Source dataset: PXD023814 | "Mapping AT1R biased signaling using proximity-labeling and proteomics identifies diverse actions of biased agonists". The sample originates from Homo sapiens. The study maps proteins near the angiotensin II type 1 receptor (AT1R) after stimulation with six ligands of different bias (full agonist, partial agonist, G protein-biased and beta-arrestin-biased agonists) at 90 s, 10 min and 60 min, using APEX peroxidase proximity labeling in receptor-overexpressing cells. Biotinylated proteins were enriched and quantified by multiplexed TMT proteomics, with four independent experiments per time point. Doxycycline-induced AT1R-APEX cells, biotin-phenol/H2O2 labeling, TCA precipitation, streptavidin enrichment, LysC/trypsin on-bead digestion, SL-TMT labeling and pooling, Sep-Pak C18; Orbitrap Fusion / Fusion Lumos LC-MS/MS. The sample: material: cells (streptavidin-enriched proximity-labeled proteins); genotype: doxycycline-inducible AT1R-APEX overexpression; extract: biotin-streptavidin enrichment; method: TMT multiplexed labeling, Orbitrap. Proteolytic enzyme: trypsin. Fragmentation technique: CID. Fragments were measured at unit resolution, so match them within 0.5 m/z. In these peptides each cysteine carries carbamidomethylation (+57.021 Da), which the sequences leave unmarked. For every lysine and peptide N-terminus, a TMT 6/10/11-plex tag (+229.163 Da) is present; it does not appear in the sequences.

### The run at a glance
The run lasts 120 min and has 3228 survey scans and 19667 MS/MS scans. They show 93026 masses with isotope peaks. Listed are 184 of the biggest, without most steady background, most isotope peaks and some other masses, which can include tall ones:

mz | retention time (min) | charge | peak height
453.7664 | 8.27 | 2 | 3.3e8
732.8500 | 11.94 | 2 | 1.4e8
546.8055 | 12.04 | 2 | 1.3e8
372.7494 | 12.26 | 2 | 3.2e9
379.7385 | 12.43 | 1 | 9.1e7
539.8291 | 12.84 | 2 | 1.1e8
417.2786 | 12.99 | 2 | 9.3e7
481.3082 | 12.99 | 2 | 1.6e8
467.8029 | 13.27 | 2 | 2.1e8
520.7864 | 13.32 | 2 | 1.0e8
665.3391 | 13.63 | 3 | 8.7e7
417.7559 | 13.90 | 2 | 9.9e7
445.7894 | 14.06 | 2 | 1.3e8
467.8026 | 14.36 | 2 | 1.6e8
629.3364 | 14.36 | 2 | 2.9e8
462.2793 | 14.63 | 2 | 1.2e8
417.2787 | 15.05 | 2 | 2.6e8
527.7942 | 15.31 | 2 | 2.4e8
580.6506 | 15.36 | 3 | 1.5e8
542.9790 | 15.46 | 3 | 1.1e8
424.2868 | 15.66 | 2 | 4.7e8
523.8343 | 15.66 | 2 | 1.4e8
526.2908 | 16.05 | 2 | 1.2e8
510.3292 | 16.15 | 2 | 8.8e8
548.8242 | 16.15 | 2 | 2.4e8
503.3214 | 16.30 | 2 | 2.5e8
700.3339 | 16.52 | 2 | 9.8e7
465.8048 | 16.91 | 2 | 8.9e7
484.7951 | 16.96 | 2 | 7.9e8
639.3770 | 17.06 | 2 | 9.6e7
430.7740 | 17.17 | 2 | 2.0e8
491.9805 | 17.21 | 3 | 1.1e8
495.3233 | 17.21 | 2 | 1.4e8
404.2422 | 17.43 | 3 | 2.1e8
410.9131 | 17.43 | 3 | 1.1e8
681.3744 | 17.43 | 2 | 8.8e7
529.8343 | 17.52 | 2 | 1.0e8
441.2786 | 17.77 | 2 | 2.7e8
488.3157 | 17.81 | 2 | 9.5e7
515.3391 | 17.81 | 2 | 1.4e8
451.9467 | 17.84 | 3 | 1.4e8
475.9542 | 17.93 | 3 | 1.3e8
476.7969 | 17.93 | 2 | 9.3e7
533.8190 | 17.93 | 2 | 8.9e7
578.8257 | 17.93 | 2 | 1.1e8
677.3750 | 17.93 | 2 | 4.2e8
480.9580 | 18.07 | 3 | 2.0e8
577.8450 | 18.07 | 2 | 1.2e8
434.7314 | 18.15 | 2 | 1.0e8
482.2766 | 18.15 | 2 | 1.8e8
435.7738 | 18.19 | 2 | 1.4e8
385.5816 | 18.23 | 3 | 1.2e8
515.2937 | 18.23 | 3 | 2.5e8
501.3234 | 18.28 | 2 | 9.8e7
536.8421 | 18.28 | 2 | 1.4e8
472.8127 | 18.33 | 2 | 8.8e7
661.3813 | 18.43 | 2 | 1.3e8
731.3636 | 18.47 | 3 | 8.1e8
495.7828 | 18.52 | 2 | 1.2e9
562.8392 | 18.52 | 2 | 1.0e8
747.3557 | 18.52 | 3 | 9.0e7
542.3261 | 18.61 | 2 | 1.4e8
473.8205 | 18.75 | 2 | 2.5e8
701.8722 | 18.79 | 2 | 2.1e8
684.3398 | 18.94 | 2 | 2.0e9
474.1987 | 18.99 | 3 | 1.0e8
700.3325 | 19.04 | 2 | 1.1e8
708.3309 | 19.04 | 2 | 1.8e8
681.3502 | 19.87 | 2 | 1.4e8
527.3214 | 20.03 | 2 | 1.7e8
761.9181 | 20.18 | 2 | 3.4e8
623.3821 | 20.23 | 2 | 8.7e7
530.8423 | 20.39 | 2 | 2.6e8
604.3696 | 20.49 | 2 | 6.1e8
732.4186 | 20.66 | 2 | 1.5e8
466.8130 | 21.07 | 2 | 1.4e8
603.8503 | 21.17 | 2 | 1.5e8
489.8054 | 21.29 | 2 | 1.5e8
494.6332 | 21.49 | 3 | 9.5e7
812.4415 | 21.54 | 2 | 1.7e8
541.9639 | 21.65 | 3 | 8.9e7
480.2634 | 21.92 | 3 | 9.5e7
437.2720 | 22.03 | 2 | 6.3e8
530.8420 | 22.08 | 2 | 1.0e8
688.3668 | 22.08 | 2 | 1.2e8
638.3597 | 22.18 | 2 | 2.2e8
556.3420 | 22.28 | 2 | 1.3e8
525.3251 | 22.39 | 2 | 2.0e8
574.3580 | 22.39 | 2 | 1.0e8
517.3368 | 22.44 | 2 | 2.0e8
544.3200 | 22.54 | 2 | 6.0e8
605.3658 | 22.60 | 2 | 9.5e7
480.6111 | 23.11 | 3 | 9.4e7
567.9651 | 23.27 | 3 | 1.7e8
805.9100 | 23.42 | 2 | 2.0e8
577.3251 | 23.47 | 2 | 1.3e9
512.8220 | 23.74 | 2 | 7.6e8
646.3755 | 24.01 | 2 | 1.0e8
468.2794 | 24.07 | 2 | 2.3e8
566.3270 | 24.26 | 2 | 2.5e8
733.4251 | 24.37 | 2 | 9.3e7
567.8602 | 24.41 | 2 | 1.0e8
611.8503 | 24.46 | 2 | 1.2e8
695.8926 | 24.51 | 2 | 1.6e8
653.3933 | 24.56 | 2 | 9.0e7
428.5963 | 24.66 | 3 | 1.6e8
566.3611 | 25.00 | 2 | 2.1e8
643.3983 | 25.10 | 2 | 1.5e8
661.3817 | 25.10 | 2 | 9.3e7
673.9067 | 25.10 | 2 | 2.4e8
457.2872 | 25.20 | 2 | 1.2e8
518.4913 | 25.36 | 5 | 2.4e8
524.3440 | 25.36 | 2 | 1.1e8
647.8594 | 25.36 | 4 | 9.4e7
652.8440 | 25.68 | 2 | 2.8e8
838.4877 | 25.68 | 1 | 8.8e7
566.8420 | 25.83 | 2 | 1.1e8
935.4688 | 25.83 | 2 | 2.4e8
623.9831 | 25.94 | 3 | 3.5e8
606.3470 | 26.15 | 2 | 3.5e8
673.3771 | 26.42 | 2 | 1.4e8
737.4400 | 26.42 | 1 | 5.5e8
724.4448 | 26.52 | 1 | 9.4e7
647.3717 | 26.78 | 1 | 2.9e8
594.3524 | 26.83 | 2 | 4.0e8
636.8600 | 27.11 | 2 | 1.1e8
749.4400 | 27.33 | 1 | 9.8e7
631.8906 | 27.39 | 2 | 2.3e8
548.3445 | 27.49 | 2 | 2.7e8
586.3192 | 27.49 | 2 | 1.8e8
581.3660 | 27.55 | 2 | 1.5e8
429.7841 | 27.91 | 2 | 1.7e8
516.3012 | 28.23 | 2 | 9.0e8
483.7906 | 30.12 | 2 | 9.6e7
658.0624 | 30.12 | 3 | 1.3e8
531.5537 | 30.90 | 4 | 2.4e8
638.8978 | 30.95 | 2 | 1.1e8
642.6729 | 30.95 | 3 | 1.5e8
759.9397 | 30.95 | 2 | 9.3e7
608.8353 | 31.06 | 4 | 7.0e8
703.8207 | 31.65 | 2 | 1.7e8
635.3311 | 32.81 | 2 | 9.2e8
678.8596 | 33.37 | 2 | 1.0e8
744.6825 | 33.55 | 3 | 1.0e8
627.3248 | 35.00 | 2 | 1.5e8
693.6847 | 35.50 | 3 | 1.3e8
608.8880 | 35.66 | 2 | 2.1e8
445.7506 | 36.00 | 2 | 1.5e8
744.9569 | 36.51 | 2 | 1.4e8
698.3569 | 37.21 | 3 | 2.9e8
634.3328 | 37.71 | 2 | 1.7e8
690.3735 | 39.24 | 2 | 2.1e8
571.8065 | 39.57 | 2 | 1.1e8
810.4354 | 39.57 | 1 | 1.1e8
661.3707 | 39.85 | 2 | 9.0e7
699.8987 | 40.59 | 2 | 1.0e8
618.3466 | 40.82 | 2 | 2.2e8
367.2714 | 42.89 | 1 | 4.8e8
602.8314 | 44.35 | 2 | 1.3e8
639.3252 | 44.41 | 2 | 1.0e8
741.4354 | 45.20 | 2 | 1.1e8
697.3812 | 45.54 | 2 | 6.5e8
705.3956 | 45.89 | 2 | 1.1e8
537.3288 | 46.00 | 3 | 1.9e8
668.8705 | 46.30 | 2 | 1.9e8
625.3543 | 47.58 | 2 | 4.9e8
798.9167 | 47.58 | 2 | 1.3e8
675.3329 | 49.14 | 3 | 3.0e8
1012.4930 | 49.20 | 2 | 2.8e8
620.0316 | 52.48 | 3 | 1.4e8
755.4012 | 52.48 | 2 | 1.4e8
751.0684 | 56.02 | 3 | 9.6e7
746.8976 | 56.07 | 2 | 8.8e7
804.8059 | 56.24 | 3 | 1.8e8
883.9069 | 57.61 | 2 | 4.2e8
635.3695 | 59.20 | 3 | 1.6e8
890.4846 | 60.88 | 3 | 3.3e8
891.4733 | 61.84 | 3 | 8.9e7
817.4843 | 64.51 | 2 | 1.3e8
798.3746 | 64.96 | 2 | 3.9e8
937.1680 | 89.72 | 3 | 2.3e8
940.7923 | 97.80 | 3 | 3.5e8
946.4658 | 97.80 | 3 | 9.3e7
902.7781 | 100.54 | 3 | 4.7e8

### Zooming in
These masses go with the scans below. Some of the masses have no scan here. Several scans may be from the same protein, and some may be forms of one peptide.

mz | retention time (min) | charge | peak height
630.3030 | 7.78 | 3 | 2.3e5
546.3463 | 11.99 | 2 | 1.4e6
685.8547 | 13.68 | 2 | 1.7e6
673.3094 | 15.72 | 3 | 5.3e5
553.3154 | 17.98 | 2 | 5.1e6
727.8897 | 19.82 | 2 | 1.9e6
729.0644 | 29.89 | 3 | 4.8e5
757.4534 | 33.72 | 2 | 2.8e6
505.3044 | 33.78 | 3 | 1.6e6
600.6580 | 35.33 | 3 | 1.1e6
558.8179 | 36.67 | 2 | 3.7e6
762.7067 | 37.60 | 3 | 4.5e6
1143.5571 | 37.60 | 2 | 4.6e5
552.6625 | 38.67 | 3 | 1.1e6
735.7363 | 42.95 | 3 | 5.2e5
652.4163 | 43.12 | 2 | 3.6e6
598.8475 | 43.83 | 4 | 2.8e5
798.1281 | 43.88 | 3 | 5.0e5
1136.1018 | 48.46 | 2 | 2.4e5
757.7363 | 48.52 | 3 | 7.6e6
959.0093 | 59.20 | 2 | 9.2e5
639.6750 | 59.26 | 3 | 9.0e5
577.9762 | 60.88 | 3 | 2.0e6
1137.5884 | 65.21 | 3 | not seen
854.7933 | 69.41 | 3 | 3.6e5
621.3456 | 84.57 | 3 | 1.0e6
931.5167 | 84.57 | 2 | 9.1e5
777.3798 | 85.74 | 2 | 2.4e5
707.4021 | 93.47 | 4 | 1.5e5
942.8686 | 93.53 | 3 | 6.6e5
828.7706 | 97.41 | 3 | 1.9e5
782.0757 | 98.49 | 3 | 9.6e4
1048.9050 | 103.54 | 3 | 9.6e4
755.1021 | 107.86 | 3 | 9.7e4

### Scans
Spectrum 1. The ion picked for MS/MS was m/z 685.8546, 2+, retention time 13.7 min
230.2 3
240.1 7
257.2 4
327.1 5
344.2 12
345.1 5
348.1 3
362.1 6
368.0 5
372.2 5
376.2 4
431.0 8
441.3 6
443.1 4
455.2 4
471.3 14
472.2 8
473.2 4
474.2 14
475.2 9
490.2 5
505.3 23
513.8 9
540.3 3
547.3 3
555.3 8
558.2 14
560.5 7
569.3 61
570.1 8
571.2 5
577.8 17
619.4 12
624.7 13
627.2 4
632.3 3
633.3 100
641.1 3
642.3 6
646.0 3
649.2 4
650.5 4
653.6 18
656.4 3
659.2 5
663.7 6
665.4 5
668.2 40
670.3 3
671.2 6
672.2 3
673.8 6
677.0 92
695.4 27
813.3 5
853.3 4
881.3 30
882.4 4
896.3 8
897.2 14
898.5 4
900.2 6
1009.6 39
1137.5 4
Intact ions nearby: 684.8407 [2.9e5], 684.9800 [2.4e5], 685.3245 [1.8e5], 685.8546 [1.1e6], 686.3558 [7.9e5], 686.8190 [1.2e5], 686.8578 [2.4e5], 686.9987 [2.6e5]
First choice: AAVSHWQQQS [almost certain]
From: Catenin beta-1 (CTNNB1, P35222)
Ion assignments: a2 or y3-H2O (344.2) | y3 (362.1) | b2 (372.2) | b3 (471.3) | y4 (490.2) | b7++ (505.3) | b4-H2O (540.3) | b4 (558.2) | b8++ (569.3) | b9++ (633.3) | y5-NH3 (659.2) | precursor-H2O++ (677.0) | b5 (695.4) | y6 (813.3) | b6 (881.3) | b7 (1009.6) | b8 (1137.5)

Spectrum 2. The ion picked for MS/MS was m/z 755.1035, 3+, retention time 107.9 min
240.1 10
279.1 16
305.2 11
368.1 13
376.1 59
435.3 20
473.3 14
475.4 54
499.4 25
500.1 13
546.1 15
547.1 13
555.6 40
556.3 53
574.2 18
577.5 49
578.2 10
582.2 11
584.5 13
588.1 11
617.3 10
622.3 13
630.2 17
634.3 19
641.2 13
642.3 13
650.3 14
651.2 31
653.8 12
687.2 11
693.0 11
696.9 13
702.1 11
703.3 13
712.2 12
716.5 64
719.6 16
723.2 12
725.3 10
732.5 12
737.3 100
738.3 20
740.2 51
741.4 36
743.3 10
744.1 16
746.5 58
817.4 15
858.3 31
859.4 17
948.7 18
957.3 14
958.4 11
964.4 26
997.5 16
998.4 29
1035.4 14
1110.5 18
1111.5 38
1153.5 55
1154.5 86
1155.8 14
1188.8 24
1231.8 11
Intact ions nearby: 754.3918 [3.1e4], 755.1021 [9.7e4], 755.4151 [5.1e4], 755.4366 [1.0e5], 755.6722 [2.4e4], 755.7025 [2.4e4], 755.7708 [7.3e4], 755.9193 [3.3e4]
First choice: ALGLGVEQLPVVFEDVVLH [almost certain]
From: Fatty acid synthase (FASN, P49327)
Ion assignments: y3 (368.1) | b9++ (555.6) | y10++ (577.5) | y5 (582.2) | y11++ (634.3) | b5 (641.2) | b11++ (653.8) | b12++ (703.3) | b6 (740.2) | y7 (858.3) | y7 M+1 (859.4) | b16++ (948.7) | y8 (957.3) | b8 (997.5) | b17++ (998.4) | b9 (1110.5) | y10 (1153.5)

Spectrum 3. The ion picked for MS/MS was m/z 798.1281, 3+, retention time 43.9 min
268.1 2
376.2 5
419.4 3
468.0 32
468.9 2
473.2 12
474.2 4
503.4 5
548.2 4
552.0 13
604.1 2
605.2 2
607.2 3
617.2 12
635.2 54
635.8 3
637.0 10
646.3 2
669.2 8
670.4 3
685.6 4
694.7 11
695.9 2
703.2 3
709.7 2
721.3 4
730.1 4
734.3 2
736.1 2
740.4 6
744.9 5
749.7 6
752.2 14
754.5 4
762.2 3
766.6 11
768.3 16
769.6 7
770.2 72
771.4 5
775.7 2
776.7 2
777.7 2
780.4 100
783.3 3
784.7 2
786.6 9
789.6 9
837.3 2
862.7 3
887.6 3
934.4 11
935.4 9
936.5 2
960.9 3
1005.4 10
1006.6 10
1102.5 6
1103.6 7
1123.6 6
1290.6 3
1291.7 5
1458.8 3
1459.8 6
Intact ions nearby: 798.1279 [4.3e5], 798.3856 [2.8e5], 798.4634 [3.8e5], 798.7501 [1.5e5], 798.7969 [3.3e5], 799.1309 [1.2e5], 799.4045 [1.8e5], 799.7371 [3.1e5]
First choice: AEPAAPPAAPSTPAPPPAVPK [almost certain]
From: Protein PRRC2A (PRRC2A, P48634)
Ion assignments: y1 (376.2) | y7++ or b8++ (468.0) | y2 (473.2) | y2 M+1 (474.2) | b10++ or y9++ (552.0) | y11-H2O++ or b12-H2O++ (637.0) | b5 (669.2) | b5 M+1 (670.4) | y12++ or b13++ (694.7) | y5 (740.4) | y6 (837.3) | b8 or y7 (934.4) | b9 or y8 (1005.4)

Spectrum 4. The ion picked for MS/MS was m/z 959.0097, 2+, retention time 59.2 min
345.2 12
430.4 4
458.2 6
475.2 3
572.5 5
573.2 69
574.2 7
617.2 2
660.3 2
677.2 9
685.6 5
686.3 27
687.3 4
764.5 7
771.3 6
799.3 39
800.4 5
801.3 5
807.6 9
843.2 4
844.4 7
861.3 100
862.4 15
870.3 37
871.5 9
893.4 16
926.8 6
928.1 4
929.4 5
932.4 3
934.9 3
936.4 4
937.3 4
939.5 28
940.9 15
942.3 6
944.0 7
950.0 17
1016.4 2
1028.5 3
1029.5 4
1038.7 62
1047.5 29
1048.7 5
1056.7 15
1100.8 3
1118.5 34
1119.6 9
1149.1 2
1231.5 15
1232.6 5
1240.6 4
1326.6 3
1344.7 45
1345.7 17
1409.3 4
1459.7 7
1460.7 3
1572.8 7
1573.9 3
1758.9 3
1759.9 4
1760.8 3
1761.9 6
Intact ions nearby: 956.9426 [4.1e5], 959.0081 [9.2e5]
First choice: DLDLLASVPSPSSSGSR [almost certain]
From: Stromal membrane-associated protein 2 (SMAP2, Q8WU79)
Ion assignments: b1 (345.2) | a2 (430.4) | b2 (458.2) | y5-H2O (475.2) | b3 (573.2) | b3 M+1 (574.2) | y7-NH3 (660.3) | y7 (677.2) | b4 (686.3) | b4 M+1 (687.3) | a5 (771.3) | b5 (799.3) | b5 M+1 (800.4) | y9-H2O (843.2) | y9-NH3 (844.4) | y9 (861.3) | y9 M+1 (862.4) | b6 (870.3) | b6 M+1 (871.5) | b7-H2O (939.5) | y10-H2O (942.3) | precursor-H2O++ (950.0) | a8 (1028.5) | y11-H2O (1029.5) | y11 (1047.5) | y11 M+1 (1048.7) | b8 (1056.7) | y12 (1118.5) | y12 M+1 (1119.6) | y13 (1231.5) | y13 M+1 (1232.6) | b10 (1240.6) | y14-H2O (1326.6) | y14 (1344.7) | y14 M+1 (1345.7) | y15 (1459.7) | y15 M+1 (1460.7) | y16 (1572.8) | y16 M+1 (1573.9)

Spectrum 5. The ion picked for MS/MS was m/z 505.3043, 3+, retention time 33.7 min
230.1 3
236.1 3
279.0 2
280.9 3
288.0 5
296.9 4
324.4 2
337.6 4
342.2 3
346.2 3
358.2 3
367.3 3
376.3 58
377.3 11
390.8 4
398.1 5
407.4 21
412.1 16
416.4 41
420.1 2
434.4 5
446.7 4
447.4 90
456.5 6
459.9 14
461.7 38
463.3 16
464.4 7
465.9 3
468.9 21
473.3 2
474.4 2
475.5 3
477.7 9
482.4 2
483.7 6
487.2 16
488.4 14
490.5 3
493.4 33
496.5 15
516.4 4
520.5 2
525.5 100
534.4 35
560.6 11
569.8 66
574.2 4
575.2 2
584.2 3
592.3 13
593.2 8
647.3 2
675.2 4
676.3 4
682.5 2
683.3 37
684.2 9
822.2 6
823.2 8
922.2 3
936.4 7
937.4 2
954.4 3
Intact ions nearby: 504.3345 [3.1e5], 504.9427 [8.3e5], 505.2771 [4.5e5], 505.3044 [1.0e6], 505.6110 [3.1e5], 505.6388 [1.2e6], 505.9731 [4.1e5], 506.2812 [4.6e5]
First choice: QPEVPSSLAK [almost certain]
From: Protein Niban 1 (NIBAN1, Q9BZQ8)
Ion assignments: y1 (376.3) | y1 M+1 (377.3) | y6-H2O++ (407.4) | y6++ (416.4) | y2 (447.4) | y7++ (465.9) | b7-H2O++ (468.9) | b7++ (477.7) | b8-H2O++ (525.5) | b8++ (534.4) | y3 (560.6) | b9++ (569.8) | b4 (683.3) | b4 M+1 (684.2)

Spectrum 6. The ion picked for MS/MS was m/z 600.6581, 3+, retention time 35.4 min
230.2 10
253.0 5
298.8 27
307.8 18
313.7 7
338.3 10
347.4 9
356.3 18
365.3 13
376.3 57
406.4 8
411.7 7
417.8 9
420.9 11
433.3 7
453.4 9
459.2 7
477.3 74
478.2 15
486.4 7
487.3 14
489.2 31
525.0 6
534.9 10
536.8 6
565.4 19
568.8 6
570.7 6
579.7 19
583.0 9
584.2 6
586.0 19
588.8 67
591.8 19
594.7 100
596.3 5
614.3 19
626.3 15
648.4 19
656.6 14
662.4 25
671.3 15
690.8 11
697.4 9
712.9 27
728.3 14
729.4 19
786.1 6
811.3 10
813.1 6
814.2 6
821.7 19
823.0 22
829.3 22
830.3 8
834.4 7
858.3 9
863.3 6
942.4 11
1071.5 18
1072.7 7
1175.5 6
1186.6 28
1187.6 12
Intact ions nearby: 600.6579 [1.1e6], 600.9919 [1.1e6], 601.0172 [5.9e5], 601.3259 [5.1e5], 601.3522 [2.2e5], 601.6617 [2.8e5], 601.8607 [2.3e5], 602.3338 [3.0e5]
First choice: TFSYTLEDHTK [almost certain]
From: Kelch-like ECH-associated protein 1 (KEAP1, Q14145)
Ion assignments: y3++ (307.8) | y4++ (365.3) | y1 (376.3) | y2-H2O (459.2) | y2 (477.3) | y6++ (486.4) | b3 (565.4) | precursor-H2O+++ (594.7) | y3-H2O (596.3) | y3 (614.3) | b9++ (662.4) | b10++ (712.9) | b4 (728.3) | y4 (729.4) | b5 (829.3) | b5 M+1 (830.3) | y5 (858.3) | b6 (942.4) | b7 (1071.5) | b8 (1186.6) | b8 M+1 (1187.6)

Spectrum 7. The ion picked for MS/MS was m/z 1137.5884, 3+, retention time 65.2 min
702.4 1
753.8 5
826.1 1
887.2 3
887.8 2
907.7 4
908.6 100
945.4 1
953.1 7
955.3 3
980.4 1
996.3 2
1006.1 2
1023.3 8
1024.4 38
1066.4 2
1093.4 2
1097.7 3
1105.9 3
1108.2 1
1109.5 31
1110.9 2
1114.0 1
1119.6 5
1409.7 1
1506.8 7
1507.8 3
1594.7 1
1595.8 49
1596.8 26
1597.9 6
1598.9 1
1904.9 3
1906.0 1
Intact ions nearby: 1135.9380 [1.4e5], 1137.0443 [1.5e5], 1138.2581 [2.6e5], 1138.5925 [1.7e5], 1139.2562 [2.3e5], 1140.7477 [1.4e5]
First choice: VSGDYGHPVYIVQEMPPQSPANIYYK [highly likely]
From: Ephrin-B1 (EFNB1, P98172) (or a close relative)
Ion assignments: y3 (702.4) | y11++ (753.8) | b15++ (953.1) | b8-H2O (1024.4) | y7 (1097.7) | y11 (1506.8) | y11 M+1 (1507.8) | b15 (1904.9) | b15 M+1 (1906.0)

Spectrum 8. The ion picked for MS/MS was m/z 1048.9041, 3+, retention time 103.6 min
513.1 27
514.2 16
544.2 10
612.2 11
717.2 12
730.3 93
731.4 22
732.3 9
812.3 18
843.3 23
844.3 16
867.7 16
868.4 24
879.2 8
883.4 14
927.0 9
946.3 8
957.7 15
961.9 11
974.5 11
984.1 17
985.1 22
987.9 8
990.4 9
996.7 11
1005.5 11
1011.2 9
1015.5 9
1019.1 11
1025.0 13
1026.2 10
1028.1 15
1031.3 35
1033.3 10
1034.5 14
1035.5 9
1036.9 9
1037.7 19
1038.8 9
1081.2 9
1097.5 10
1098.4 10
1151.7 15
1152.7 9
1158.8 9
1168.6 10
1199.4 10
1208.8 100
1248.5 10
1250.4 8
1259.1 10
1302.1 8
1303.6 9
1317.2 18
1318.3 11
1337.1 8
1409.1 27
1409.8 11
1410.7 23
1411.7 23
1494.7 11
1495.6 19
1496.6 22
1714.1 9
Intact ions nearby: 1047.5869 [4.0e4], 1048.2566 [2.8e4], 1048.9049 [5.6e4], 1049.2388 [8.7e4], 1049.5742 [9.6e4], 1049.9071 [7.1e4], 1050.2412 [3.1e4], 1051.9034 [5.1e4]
First choice: VGSAADIPINISETDLSLLTATVVPPSGR with a sodium ion in place of a proton (+21.982 Da); the site is not settled [about even]
From: Filamin-A (FLNA, P21333), if the peptide is right
Ion assignments: y5 (513.1) | b4 (544.2) | y6 (612.2) | b6 (730.3) | b6 M+1 (731.4) | y8 (812.3) | b7 (843.3) | b7 M+1 (844.3) | y9 (883.4) | b18-H2O++ (1015.5) | b19++ (1081.2) | y11 (1097.5) | y22++ (1151.7) | b22-H2O++ (1208.8) | y26++ (1337.1) | y28++ (1409.1) | y14 (1410.7) | y14 M+1 (1411.7) | b13 (1496.6)

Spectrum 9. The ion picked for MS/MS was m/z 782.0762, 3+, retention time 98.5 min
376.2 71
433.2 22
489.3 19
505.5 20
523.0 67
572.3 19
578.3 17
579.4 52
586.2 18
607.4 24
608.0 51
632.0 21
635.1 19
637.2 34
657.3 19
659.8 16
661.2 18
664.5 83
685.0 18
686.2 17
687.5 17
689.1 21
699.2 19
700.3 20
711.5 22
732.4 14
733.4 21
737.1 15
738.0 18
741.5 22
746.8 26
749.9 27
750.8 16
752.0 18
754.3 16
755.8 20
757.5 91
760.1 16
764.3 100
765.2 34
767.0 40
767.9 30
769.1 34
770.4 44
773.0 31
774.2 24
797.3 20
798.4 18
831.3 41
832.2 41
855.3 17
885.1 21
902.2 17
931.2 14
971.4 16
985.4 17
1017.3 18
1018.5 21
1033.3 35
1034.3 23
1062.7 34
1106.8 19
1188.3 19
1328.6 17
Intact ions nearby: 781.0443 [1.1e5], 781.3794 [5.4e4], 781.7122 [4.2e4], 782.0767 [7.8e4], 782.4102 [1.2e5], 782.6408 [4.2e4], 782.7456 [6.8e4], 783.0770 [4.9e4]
First choice: STAPVMDLLGLDAPVACSIAN [highly likely]
From: Stromal membrane-associated protein 2 (SMAP2, Q8WU79)
Ion assignments: b3 (489.3) | b4 (586.2) | b10++ (608.0) | y6 (635.1) | b11++ (664.5) | b13++ (757.5) | y8 (831.3) | b17++ (971.4) | b20++ (1106.8)

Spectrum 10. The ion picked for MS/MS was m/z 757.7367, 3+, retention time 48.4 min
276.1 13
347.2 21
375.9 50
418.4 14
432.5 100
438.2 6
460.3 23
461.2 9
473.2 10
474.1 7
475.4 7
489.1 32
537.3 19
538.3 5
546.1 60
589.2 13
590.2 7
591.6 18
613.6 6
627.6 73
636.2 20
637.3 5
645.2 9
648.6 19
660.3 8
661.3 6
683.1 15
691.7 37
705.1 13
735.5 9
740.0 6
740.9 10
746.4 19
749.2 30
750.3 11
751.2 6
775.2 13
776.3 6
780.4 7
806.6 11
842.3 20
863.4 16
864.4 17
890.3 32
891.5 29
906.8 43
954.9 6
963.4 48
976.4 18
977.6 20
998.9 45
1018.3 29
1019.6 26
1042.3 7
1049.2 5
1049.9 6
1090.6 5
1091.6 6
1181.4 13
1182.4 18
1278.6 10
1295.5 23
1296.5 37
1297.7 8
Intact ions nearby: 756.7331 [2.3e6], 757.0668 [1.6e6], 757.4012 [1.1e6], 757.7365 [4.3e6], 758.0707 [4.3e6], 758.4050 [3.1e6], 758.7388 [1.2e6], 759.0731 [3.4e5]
First choice: HAVVNLINYQDDAELATR [almost certain]
From: Catenin beta-1 (CTNNB1, P35222)
Ion assignments: y2 (276.1) | y3 (347.2) | b5++ (375.9) | b6++ (432.5) | b2 (438.2) | y4 (460.3) | y4 M+1 (461.2) | b7++ (489.1) | b3 (537.3) | b3 M+1 (538.3) | b8++ (546.1) | y5 (589.2) | y10++ (591.6) | b9++ (627.6) | b4 (636.2) | b4 M+1 (637.3) | y11++ (648.6) | y6 (660.3) | b10++ (691.7) | y12++ (705.1) | b11-H2O++ (740.0) | b11++ (749.2) | y7 (775.2) | y7 M+1 (776.3) | b12++ (806.6) | b13++ (842.3) | b6 (863.4) | y8 (890.3) | b14++ (906.8) | b15++ (963.4) | b7 (976.4) | b16++ (998.9) | y9 (1018.3) | b17++ (1049.2) | b8 (1090.6) | y10 (1181.4) | y11 (1295.5)

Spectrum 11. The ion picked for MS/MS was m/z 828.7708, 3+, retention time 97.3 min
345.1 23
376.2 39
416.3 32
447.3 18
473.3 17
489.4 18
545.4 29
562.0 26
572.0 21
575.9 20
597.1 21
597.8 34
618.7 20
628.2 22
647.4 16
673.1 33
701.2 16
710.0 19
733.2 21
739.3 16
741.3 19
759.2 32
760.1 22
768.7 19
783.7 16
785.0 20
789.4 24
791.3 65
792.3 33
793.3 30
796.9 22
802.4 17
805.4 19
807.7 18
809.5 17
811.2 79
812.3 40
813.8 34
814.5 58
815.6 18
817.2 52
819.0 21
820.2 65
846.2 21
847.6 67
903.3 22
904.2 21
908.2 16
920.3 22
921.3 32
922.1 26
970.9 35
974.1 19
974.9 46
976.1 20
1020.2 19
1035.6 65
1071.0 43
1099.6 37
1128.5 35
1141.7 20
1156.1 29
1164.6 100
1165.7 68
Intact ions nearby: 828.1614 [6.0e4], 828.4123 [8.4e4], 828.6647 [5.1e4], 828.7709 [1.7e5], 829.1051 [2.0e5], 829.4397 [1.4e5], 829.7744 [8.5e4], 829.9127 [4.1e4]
First choice: DTVTISGPQAPVFEFVEQLR and a sodium ion in place of a proton (+21.982 Da), position not fixed by the fragments [highly likely]
From: Fatty acid synthase (FASN, P49327)
Ion assignments: b1 (345.1) | y3 (416.3) | b4-H2O (628.2) | b5-H2O (741.3) | b5 (759.2) | y6 (791.3) | y6 M+1 (792.3) | y14++ (820.2) | b14++ (847.6) | b7 (903.3) | b15++ (921.3) | y17++ or b16++ (970.9) | y18++ (1020.2) | y19++ (1071.0) | b9 (1128.5) | b19++ (1156.1)

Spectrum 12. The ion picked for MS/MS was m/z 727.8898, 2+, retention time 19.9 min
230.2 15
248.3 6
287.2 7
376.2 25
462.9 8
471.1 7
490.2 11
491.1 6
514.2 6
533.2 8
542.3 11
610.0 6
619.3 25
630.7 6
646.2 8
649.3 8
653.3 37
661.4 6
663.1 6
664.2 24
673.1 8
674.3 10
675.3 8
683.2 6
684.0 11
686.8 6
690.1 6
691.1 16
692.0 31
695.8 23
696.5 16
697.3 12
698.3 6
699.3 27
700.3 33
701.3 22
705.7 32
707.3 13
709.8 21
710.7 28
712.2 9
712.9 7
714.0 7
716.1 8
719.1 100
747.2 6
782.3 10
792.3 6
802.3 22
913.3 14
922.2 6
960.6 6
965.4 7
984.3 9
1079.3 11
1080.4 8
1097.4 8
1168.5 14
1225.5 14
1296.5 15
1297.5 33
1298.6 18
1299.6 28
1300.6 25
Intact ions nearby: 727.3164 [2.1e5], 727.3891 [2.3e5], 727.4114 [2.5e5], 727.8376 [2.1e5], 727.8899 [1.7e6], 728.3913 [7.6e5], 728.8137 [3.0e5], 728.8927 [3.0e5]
First choice: GPSAMEYNK [almost certain]
From: Immunoglobulin-like domain-containing receptor 2 (ILDR2, Q71H61)
Ion assignments: b1 (287.2) | y1 (376.2) | b3 (471.1) | y2 (490.2) | a4 (514.2) | b4 (542.3) | y3 (653.3) | precursor-H2O++ (719.1) | y4 (782.3) | b6 (802.3) | y5 (913.3) | b7 (965.4) | y6 (984.3) | b8 (1079.3) | b8 M+1 (1080.4) | y8 (1168.5)

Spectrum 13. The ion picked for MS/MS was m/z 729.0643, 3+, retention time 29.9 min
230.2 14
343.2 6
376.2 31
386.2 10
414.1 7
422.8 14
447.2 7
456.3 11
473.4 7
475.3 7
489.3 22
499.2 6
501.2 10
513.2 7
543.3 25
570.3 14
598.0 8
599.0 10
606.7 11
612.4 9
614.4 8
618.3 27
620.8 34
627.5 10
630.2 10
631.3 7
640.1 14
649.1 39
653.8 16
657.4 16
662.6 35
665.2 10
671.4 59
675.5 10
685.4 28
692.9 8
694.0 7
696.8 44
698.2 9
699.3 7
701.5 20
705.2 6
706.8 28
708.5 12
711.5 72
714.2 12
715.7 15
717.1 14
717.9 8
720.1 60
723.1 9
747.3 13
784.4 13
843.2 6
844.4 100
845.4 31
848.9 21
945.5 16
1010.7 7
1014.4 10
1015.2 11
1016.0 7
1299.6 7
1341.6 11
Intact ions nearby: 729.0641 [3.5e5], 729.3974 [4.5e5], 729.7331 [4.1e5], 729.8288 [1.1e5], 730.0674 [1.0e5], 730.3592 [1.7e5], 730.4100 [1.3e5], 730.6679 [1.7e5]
First choice: RPNWNQNTTPEELK [almost certain]
From: Large subunit GTPase 1 homolog (LSG1, Q9H089)
Ion assignments: y1 (376.2) | b1 (386.2) | y5++ (422.8) | y6++ (473.4) | y2 (489.3) | b6++ (513.2) | b7++ (570.3) | y3 (618.3) | b8++ (620.8) | b9++ (671.4) | y10-H2O++ (692.9) | b10++ (720.1) | precursor-H2O+++ (723.1) | y4 (747.3) | b11++ (784.4) | y5 (844.4) | y5 M+1 (845.4) | b12++ (848.9) | y6 (945.5) | b9 (1341.6)

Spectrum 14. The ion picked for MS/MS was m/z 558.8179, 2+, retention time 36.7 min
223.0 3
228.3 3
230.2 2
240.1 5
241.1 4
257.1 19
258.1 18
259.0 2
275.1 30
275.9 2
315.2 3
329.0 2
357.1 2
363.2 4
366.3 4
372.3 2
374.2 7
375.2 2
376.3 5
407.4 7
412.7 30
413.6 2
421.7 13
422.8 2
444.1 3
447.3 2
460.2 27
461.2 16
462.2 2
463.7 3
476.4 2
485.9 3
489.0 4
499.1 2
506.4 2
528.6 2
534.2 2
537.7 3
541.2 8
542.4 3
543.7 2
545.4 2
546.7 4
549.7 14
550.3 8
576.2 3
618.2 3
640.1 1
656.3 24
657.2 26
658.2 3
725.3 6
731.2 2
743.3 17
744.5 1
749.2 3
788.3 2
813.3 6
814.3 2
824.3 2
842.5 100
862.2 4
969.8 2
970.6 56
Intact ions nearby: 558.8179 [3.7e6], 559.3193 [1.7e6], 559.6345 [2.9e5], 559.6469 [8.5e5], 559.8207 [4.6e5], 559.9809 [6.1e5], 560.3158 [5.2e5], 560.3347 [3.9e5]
First choice: MVPVSVQQ [almost certain]
From: Programmed cell death 6-interacting protein (PDCD6IP, Q8WUM4)
Ion assignments: y2-H2O (257.1) | y2 (275.1) | y3 (374.2) | y3 M+1 (375.2) | y4-NH3 (444.1) | b2 (460.2) | y4 (461.2) | y4 M+1 (462.2) | precursor-H2O++ (549.7) | b4 (656.3) | y6 (657.2) | y6 M+1 (658.2) | b5 (743.3) | b5 M+1 (744.5) | b6 (842.5) | b7 (970.6)

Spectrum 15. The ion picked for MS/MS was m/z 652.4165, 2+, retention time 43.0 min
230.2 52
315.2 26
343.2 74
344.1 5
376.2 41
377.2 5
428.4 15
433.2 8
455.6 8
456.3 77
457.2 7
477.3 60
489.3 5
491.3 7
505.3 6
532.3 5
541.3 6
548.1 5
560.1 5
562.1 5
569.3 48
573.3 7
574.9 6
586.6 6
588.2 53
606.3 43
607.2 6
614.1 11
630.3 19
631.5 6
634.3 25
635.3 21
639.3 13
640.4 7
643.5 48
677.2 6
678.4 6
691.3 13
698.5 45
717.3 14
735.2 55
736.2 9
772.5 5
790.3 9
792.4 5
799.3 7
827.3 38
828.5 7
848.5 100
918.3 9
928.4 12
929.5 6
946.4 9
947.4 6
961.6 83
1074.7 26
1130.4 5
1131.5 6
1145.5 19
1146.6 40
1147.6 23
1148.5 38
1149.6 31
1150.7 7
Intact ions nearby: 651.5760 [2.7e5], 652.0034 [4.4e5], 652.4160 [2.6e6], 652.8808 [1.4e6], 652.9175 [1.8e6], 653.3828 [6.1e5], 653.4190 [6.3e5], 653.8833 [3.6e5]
First choice: LIIEETK [almost certain]
From: Ankyrin-3 (ANK3, Q12955)
Ion assignments: a1 (315.2) | b1 (343.2) | y1 (376.2) | y1 M+1 (377.2) | a2 (428.4) | b2 (456.3) | b2 M+1 (457.2) | y2 (477.3) | b3 (569.3) | y3 (606.3) | y3 M+1 (607.2) | precursor-H2O++ (643.5) | b4 (698.5) | y4-H2O (717.3) | y4 (735.2) | y4 M+1 (736.2) | b5 (827.3) | b5 M+1 (828.5) | y5 (848.5) | y6 (961.6)

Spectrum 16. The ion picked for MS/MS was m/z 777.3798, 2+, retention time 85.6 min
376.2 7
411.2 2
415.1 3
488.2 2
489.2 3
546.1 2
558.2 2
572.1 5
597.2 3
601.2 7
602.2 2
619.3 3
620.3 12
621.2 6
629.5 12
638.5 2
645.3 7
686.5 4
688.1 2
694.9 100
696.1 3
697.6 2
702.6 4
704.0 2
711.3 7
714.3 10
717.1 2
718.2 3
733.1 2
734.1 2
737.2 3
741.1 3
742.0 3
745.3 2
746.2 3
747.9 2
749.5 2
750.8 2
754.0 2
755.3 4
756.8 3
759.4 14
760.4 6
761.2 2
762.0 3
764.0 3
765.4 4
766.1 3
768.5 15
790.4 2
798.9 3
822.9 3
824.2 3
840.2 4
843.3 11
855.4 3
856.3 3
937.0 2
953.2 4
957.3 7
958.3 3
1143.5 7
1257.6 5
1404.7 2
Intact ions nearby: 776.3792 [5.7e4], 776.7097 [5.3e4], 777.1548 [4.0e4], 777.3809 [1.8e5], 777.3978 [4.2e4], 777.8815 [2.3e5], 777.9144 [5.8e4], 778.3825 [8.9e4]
First choice: EEILENWNMF [almost certain]
From: Reticulocalbin-1 (RCN1, Q15293)
Ion assignments: y3 (411.2) | b2 (488.2) | y4 (597.2) | b3 (601.2) | b3 M+1 (602.2) | y5 (711.3) | b4 (714.3) | precursor-H2O++ (768.5) | y6 (840.2) | b5 (843.3) | y7 (953.2) | b6 (957.3) | b6 M+1 (958.3) | b7 (1143.5) | b8 (1257.6)

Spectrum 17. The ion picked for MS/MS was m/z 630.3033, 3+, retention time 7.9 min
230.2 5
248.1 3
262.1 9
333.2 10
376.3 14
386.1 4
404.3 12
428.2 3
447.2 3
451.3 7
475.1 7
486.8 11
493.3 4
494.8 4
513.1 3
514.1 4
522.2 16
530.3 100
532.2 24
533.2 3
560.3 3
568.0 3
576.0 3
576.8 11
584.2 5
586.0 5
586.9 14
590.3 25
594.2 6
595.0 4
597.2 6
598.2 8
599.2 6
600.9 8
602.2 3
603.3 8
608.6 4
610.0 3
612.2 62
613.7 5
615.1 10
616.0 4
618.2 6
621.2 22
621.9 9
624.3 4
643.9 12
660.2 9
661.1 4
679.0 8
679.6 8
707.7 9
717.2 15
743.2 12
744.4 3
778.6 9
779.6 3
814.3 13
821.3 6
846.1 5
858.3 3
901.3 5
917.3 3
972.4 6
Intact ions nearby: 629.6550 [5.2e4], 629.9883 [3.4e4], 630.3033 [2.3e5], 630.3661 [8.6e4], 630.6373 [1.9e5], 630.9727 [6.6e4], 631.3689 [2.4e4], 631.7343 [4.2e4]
First choice: EGGGGGDAAAAEGGAGAAASR [almost certain]
From: Kinase suppressor of Ras 1 (KSR1, Q8IVT5)
Ion assignments: y2 (262.1) | y3 (333.2) | y4 (404.3) | y5 (475.1) | b10++ (486.8) | y12++ (494.8) | b11++ (522.2) | b4 or y13++ (530.3) | y6 (532.2) | y6 M+1 (533.2) | b12++ (586.9) | y7 (603.3) | b13++ or y15-NH3++ (615.1) | b14++ (643.9) | y8 (660.2) | y8 M+1 (661.1) | b16++ (707.7) | y9 (717.2) | b17++ (743.2) | b18++ (778.6) | b19++ (814.3) | b9 (901.3) | y11 (917.3) | b10 (972.4)

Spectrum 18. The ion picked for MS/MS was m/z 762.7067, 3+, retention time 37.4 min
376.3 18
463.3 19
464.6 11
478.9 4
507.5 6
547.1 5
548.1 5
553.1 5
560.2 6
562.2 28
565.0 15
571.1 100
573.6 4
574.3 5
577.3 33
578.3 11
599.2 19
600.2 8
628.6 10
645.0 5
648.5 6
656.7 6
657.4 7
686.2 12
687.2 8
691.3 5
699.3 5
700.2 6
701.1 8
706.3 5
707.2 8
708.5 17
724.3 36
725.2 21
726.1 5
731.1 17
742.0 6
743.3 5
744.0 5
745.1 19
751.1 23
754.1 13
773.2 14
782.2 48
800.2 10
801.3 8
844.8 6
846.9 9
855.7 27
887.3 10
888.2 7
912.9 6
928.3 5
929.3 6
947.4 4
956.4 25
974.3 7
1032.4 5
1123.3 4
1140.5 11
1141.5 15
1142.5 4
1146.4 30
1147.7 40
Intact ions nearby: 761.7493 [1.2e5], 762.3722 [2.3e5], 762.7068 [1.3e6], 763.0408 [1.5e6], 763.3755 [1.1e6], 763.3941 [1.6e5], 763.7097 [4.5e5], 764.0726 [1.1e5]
First choice: SGPGASGGSSGDPDGFFNSK [almost certain]
From: Ephrin-B1 (EFNB1, P98172)
Ion assignments: y1 (376.3) | y2 (463.3) | y6++ (464.6) | y3-NH3 (560.2) | b12++ (573.6) | y3 (577.3) | y3 M+1 (578.3) | b5 (599.2) | b5 M+1 (600.2) | y10++ (656.7) | b6 (686.2) | b15-H2O++ (699.3) | y11++ (700.2) | y4-H2O (706.3) | y4-NH3 (707.2) | b15++ (708.5) | y4 (724.3) | y4 M+1 (725.2) | b7 (743.3) | b16++ (782.2) | b8 (800.2) | b17++ (855.7) | b9 (887.3) | b9 M+1 (888.2) | y6 (928.3) | b10-H2O or b19++ (956.4) | b10 (974.3) | y8 (1140.5) | b12 (1146.4)

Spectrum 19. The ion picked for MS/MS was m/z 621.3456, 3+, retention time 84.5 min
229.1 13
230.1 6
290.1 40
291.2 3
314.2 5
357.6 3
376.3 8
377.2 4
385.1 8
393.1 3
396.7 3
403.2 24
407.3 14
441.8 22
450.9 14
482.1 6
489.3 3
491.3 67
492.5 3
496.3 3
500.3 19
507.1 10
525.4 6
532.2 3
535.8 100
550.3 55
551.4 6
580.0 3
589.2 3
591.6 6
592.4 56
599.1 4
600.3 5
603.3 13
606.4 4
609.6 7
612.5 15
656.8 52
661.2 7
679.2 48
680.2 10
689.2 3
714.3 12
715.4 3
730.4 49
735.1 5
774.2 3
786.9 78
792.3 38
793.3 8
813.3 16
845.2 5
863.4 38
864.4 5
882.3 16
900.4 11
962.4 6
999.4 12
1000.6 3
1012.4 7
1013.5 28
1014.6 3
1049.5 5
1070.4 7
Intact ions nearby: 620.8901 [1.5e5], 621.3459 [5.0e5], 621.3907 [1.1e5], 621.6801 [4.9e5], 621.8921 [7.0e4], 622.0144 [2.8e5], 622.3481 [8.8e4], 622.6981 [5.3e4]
First choice: QLENVSVALEFLDR [almost certain]
From: Filamin-A (FLNA, P21333) (or a close relative)
Ion assignments: y2 (290.1) | y3-H2O (385.1) | y6++ (396.7) | y3 (403.2) | b5++ (407.3) | b6++ (450.9) | b7-H2O++ (491.3) | b7++ (500.3) | y9++ (525.4) | y4-H2O (532.2) | b8++ (535.8) | y4 (550.3) | y4 M+1 (551.4) | b9++ (592.4) | b3 (600.3) | b10++ (656.8) | y5-H2O (661.2) | y5 (679.2) | y5 M+1 (680.2) | b4 (714.3) | b4 M+1 (715.4) | b11++ (730.4) | y6-H2O (774.2) | b12++ (786.9) | y6 (792.3) | y6 M+1 (793.3) | b5 (813.3) | y7 (863.4) | y7 M+1 (864.4) | b6-H2O (882.3) | b6 (900.4) | y8 (962.4) | b7 (999.4) | b7 M+1 (1000.6) | y9 (1049.5) | b8 (1070.4)

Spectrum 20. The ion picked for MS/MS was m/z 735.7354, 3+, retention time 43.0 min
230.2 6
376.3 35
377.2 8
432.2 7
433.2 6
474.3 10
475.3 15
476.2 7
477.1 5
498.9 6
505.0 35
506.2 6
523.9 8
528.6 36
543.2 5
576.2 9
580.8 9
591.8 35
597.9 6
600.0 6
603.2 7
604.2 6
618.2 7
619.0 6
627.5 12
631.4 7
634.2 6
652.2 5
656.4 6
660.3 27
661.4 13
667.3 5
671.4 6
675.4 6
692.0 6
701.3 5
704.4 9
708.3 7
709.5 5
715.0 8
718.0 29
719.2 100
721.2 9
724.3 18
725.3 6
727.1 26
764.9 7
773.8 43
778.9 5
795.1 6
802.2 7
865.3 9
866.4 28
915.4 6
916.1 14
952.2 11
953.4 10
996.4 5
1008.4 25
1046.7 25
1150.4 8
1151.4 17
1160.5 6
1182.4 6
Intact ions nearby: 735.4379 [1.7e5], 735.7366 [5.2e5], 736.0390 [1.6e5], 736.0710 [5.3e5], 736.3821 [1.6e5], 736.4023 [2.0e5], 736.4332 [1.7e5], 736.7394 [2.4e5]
First choice: SADAGSFSPTPGQIGGAVK [almost certain]
From: Phosphatidylinositol 4-phosphate 3-kinase C2 domain-containing subunit alpha (PIK3C2A, O00443)
Ion assignments: y1 (376.3) | y1 M+1 (377.2) | y2 (475.3) | y9++ (528.6) | b10++ (576.2) | y11++ (627.5) | b5 (631.4) | y5 (660.3) | y5 M+1 (661.4) | b14++ (773.8) | b7 (865.3) | b17++ (866.4) | b18++ (915.4) | b8 (952.2) | b10 (1150.4)

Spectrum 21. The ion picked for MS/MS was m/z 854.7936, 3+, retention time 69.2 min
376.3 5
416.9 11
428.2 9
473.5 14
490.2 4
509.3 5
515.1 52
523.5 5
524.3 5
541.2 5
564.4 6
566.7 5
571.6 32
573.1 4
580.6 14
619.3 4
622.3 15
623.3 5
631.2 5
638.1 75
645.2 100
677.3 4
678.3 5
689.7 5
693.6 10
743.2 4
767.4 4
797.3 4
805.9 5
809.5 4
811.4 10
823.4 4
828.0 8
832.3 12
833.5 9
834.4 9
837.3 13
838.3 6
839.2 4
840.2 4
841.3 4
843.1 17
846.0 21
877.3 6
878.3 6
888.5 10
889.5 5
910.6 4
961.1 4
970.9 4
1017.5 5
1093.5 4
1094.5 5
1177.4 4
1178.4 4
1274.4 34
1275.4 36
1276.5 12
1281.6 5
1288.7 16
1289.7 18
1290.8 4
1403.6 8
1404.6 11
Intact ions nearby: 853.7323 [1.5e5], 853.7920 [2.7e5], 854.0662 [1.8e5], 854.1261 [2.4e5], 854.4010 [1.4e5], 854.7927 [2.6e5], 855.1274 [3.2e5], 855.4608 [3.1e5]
First choice: AAHLPLLTIEPPSDSSVDLSDR [almost certain]
From: IQ motif and SEC7 domain-containing protein 2 (IQSEC2, Q5JU85)
Ion assignments: b6++ (416.9) | b7++ (473.5) | y4 (490.2) | b3 (509.3) | b4 (622.3) | b4 M+1 (623.3) | y12++ (638.1) | b10++ (645.2) | y15++ (809.5) | b6 (832.3) | b14++ (843.1) | b19++ (1093.5) | y11 (1177.4) | y12 (1274.4) | b10 (1288.7) | y13 (1403.6)

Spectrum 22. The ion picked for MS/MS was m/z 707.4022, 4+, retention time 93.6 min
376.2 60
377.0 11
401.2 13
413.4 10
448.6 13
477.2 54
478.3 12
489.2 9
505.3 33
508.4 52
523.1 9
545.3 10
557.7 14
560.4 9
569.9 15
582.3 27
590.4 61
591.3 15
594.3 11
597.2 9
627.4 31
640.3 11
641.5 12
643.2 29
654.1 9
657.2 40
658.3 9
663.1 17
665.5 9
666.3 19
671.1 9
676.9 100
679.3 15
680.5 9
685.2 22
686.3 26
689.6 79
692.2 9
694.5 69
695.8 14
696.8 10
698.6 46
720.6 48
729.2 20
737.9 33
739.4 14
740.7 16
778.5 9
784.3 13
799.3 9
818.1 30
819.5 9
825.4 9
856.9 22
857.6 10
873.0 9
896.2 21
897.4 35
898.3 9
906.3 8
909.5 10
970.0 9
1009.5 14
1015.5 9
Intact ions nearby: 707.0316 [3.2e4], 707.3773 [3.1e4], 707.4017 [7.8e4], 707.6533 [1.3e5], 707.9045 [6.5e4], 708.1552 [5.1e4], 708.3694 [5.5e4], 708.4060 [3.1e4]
First choice: SLNLPAAIEDVSGDTVPQSILTK [almost certain]
From: Programmed cell death 6-interacting protein (PDCD6IP, Q8WUM4)
Ion assignments: y1 (376.2) | y1 M+1 (377.0) | y2 (477.2) | y2 M+1 (478.3) | y7++ (508.4) | y3 (590.4) | y3 M+1 (591.3) | b4-NH3 (640.3) | b4 (657.2) | b4 M+1 (658.3) | b11++ (676.9) | y11++ (694.5) | b12++ (720.6) | y12++ (737.9) | b6 (825.4) | b15++ (856.9) | b16-H2O++ (897.4) | y15++ (909.5) | b8 (1009.5) | y7 (1015.5)

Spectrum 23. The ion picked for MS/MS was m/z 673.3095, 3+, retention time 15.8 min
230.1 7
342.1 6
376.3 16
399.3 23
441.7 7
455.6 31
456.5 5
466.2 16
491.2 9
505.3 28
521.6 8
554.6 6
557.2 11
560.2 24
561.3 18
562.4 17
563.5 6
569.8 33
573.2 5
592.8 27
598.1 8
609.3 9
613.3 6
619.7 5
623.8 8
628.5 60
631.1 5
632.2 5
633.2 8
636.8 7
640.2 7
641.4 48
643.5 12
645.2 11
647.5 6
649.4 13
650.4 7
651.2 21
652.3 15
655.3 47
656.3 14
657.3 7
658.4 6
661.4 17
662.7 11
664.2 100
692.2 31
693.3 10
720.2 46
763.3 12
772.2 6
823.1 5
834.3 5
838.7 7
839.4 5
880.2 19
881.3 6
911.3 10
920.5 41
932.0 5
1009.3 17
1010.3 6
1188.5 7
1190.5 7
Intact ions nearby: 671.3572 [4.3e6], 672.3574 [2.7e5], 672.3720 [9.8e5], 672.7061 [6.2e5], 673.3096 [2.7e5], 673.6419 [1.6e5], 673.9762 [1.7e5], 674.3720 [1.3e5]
First choice: THEAEIVEGENHTYC [almost certain]
From: Filamin-A (FLNA, P21333)
Ion assignments: y2 (342.1) | b5++ (399.3) | b6++ (455.6) | y8++ or b7++ (505.3) | y9++ (554.6) | b8++ (569.8) | b9++ (598.1) | b11++ (720.2) | y6 (823.1) | y7 (880.2) | y7 M+1 (881.3) | b14++ (920.5) | y8 (1009.3) | y8 M+1 (1010.3)

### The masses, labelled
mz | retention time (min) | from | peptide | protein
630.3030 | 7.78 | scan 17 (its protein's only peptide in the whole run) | EGGGGGDAAAAEGGAGAAASR | KSR1 (rests on one peptide)
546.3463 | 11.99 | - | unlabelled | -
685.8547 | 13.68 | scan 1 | AAVSHWQQQS | CTNNB1
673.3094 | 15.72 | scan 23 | THEAEIVEGENHTYC | FLNA
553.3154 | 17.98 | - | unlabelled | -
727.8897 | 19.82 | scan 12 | GPSAMEYNK | ILDR2
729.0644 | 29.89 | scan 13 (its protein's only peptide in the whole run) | RPNWNQNTTPEELK | LSG1 (rests on one peptide)
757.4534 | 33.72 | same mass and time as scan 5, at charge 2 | QPEVPSSLAK | NIBAN1
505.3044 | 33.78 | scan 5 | QPEVPSSLAK | NIBAN1
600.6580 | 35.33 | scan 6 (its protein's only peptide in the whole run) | TFSYTLEDHTK | KEAP1 (rests on one peptide)
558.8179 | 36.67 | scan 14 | MVPVSVQQ | PDCD6IP
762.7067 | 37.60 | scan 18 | SGPGASGGSSGDPDGFFNSK | EFNB1
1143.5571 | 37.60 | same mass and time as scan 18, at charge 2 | SGPGASGGSSGDPDGFFNSK | EFNB1
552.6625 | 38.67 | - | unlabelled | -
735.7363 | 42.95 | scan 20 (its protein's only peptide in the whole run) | SADAGSFSPTPGQIGGAVK | PIK3C2A (rests on one peptide)
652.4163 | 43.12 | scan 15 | LIIEETK | ANK3
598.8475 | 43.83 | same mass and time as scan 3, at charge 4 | AEPAAPPAAPSTPAPPPAVPK | PRRC2A
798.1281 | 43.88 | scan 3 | AEPAAPPAAPSTPAPPPAVPK | PRRC2A
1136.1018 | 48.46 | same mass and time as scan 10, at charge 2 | HAVVNLINYQDDAELATR | CTNNB1
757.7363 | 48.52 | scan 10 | HAVVNLINYQDDAELATR | CTNNB1
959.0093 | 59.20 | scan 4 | DLDLLASVPSPSSSGSR | SMAP2
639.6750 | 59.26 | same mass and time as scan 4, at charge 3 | DLDLLASVPSPSSSGSR | SMAP2
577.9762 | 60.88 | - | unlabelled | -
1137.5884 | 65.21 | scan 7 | VSGDYGHPVYIVQEMPPQSPANIYYK | EFNB1 (or a close relative)
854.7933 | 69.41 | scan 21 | AAHLPLLTIEPPSDSSVDLSDR | IQSEC2
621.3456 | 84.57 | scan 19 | QLENVSVALEFLDR | FLNA (or a close relative)
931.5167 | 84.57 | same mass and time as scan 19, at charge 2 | QLENVSVALEFLDR | FLNA (or a close relative)
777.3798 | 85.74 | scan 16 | EEILENWNMF | RCN1
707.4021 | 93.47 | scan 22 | SLNLPAAIEDVSGDTVPQSILTK | PDCD6IP
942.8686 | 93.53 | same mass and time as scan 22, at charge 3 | SLNLPAAIEDVSGDTVPQSILTK | PDCD6IP
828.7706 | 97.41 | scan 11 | DTVTISGPQAPVFEFVEQLR with a sodium ion in place of a proton (+21.982 Da) (unlocalised) | FASN
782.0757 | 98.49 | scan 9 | STAPVMDLLGLDAPVACSIAN | SMAP2
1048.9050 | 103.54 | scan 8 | VGSAADIPINISETDLSLLTATVVPPSGR plus a sodium ion in place of a proton (+21.982 Da), site not determined (only a guess) | FLNA, if the peptide is right
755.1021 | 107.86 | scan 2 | ALGLGVEQLPVVFEDVVLH | FASN

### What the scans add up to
- Scans 1 and 10: 2 peptides of Catenin beta-1 (CTNNB1, P35222). These scans cover residues 20-29 and 134-151 of its 781 residues.
- Scans 2 and 11: 2 peptides of Fatty acid synthase (FASN, P49327). These scans cover residues 647-666 and 902-920 of its 2511 residues.
- Scans 4 and 9: 2 peptides of Stromal membrane-associated protein 2 (SMAP2, Q8WU79). These scans cover residues 180-200 and 210-226 of its 429 residues.
- Scans 7 and 18: 2 peptides of Ephrin-B1 (EFNB1, P98172). These scans cover residues 218-237 and 320-345 of its 346 residues. 1 of the peptides could also come from a close relative.
- Scans 14 and 22: 2 peptides of Programmed cell death 6-interacting protein (PDCD6IP, Q8WUM4). These scans cover residues 358-365 and 398-420 of its 868 residues.
- Scans 19 and 23: 2 peptides of Filamin-A (FLNA, P21333). These scans cover residues 103-116 and 2185-2199 of its 2647 residues. 1 of the peptides could also come from a close relative. Scan 8 may belong here too.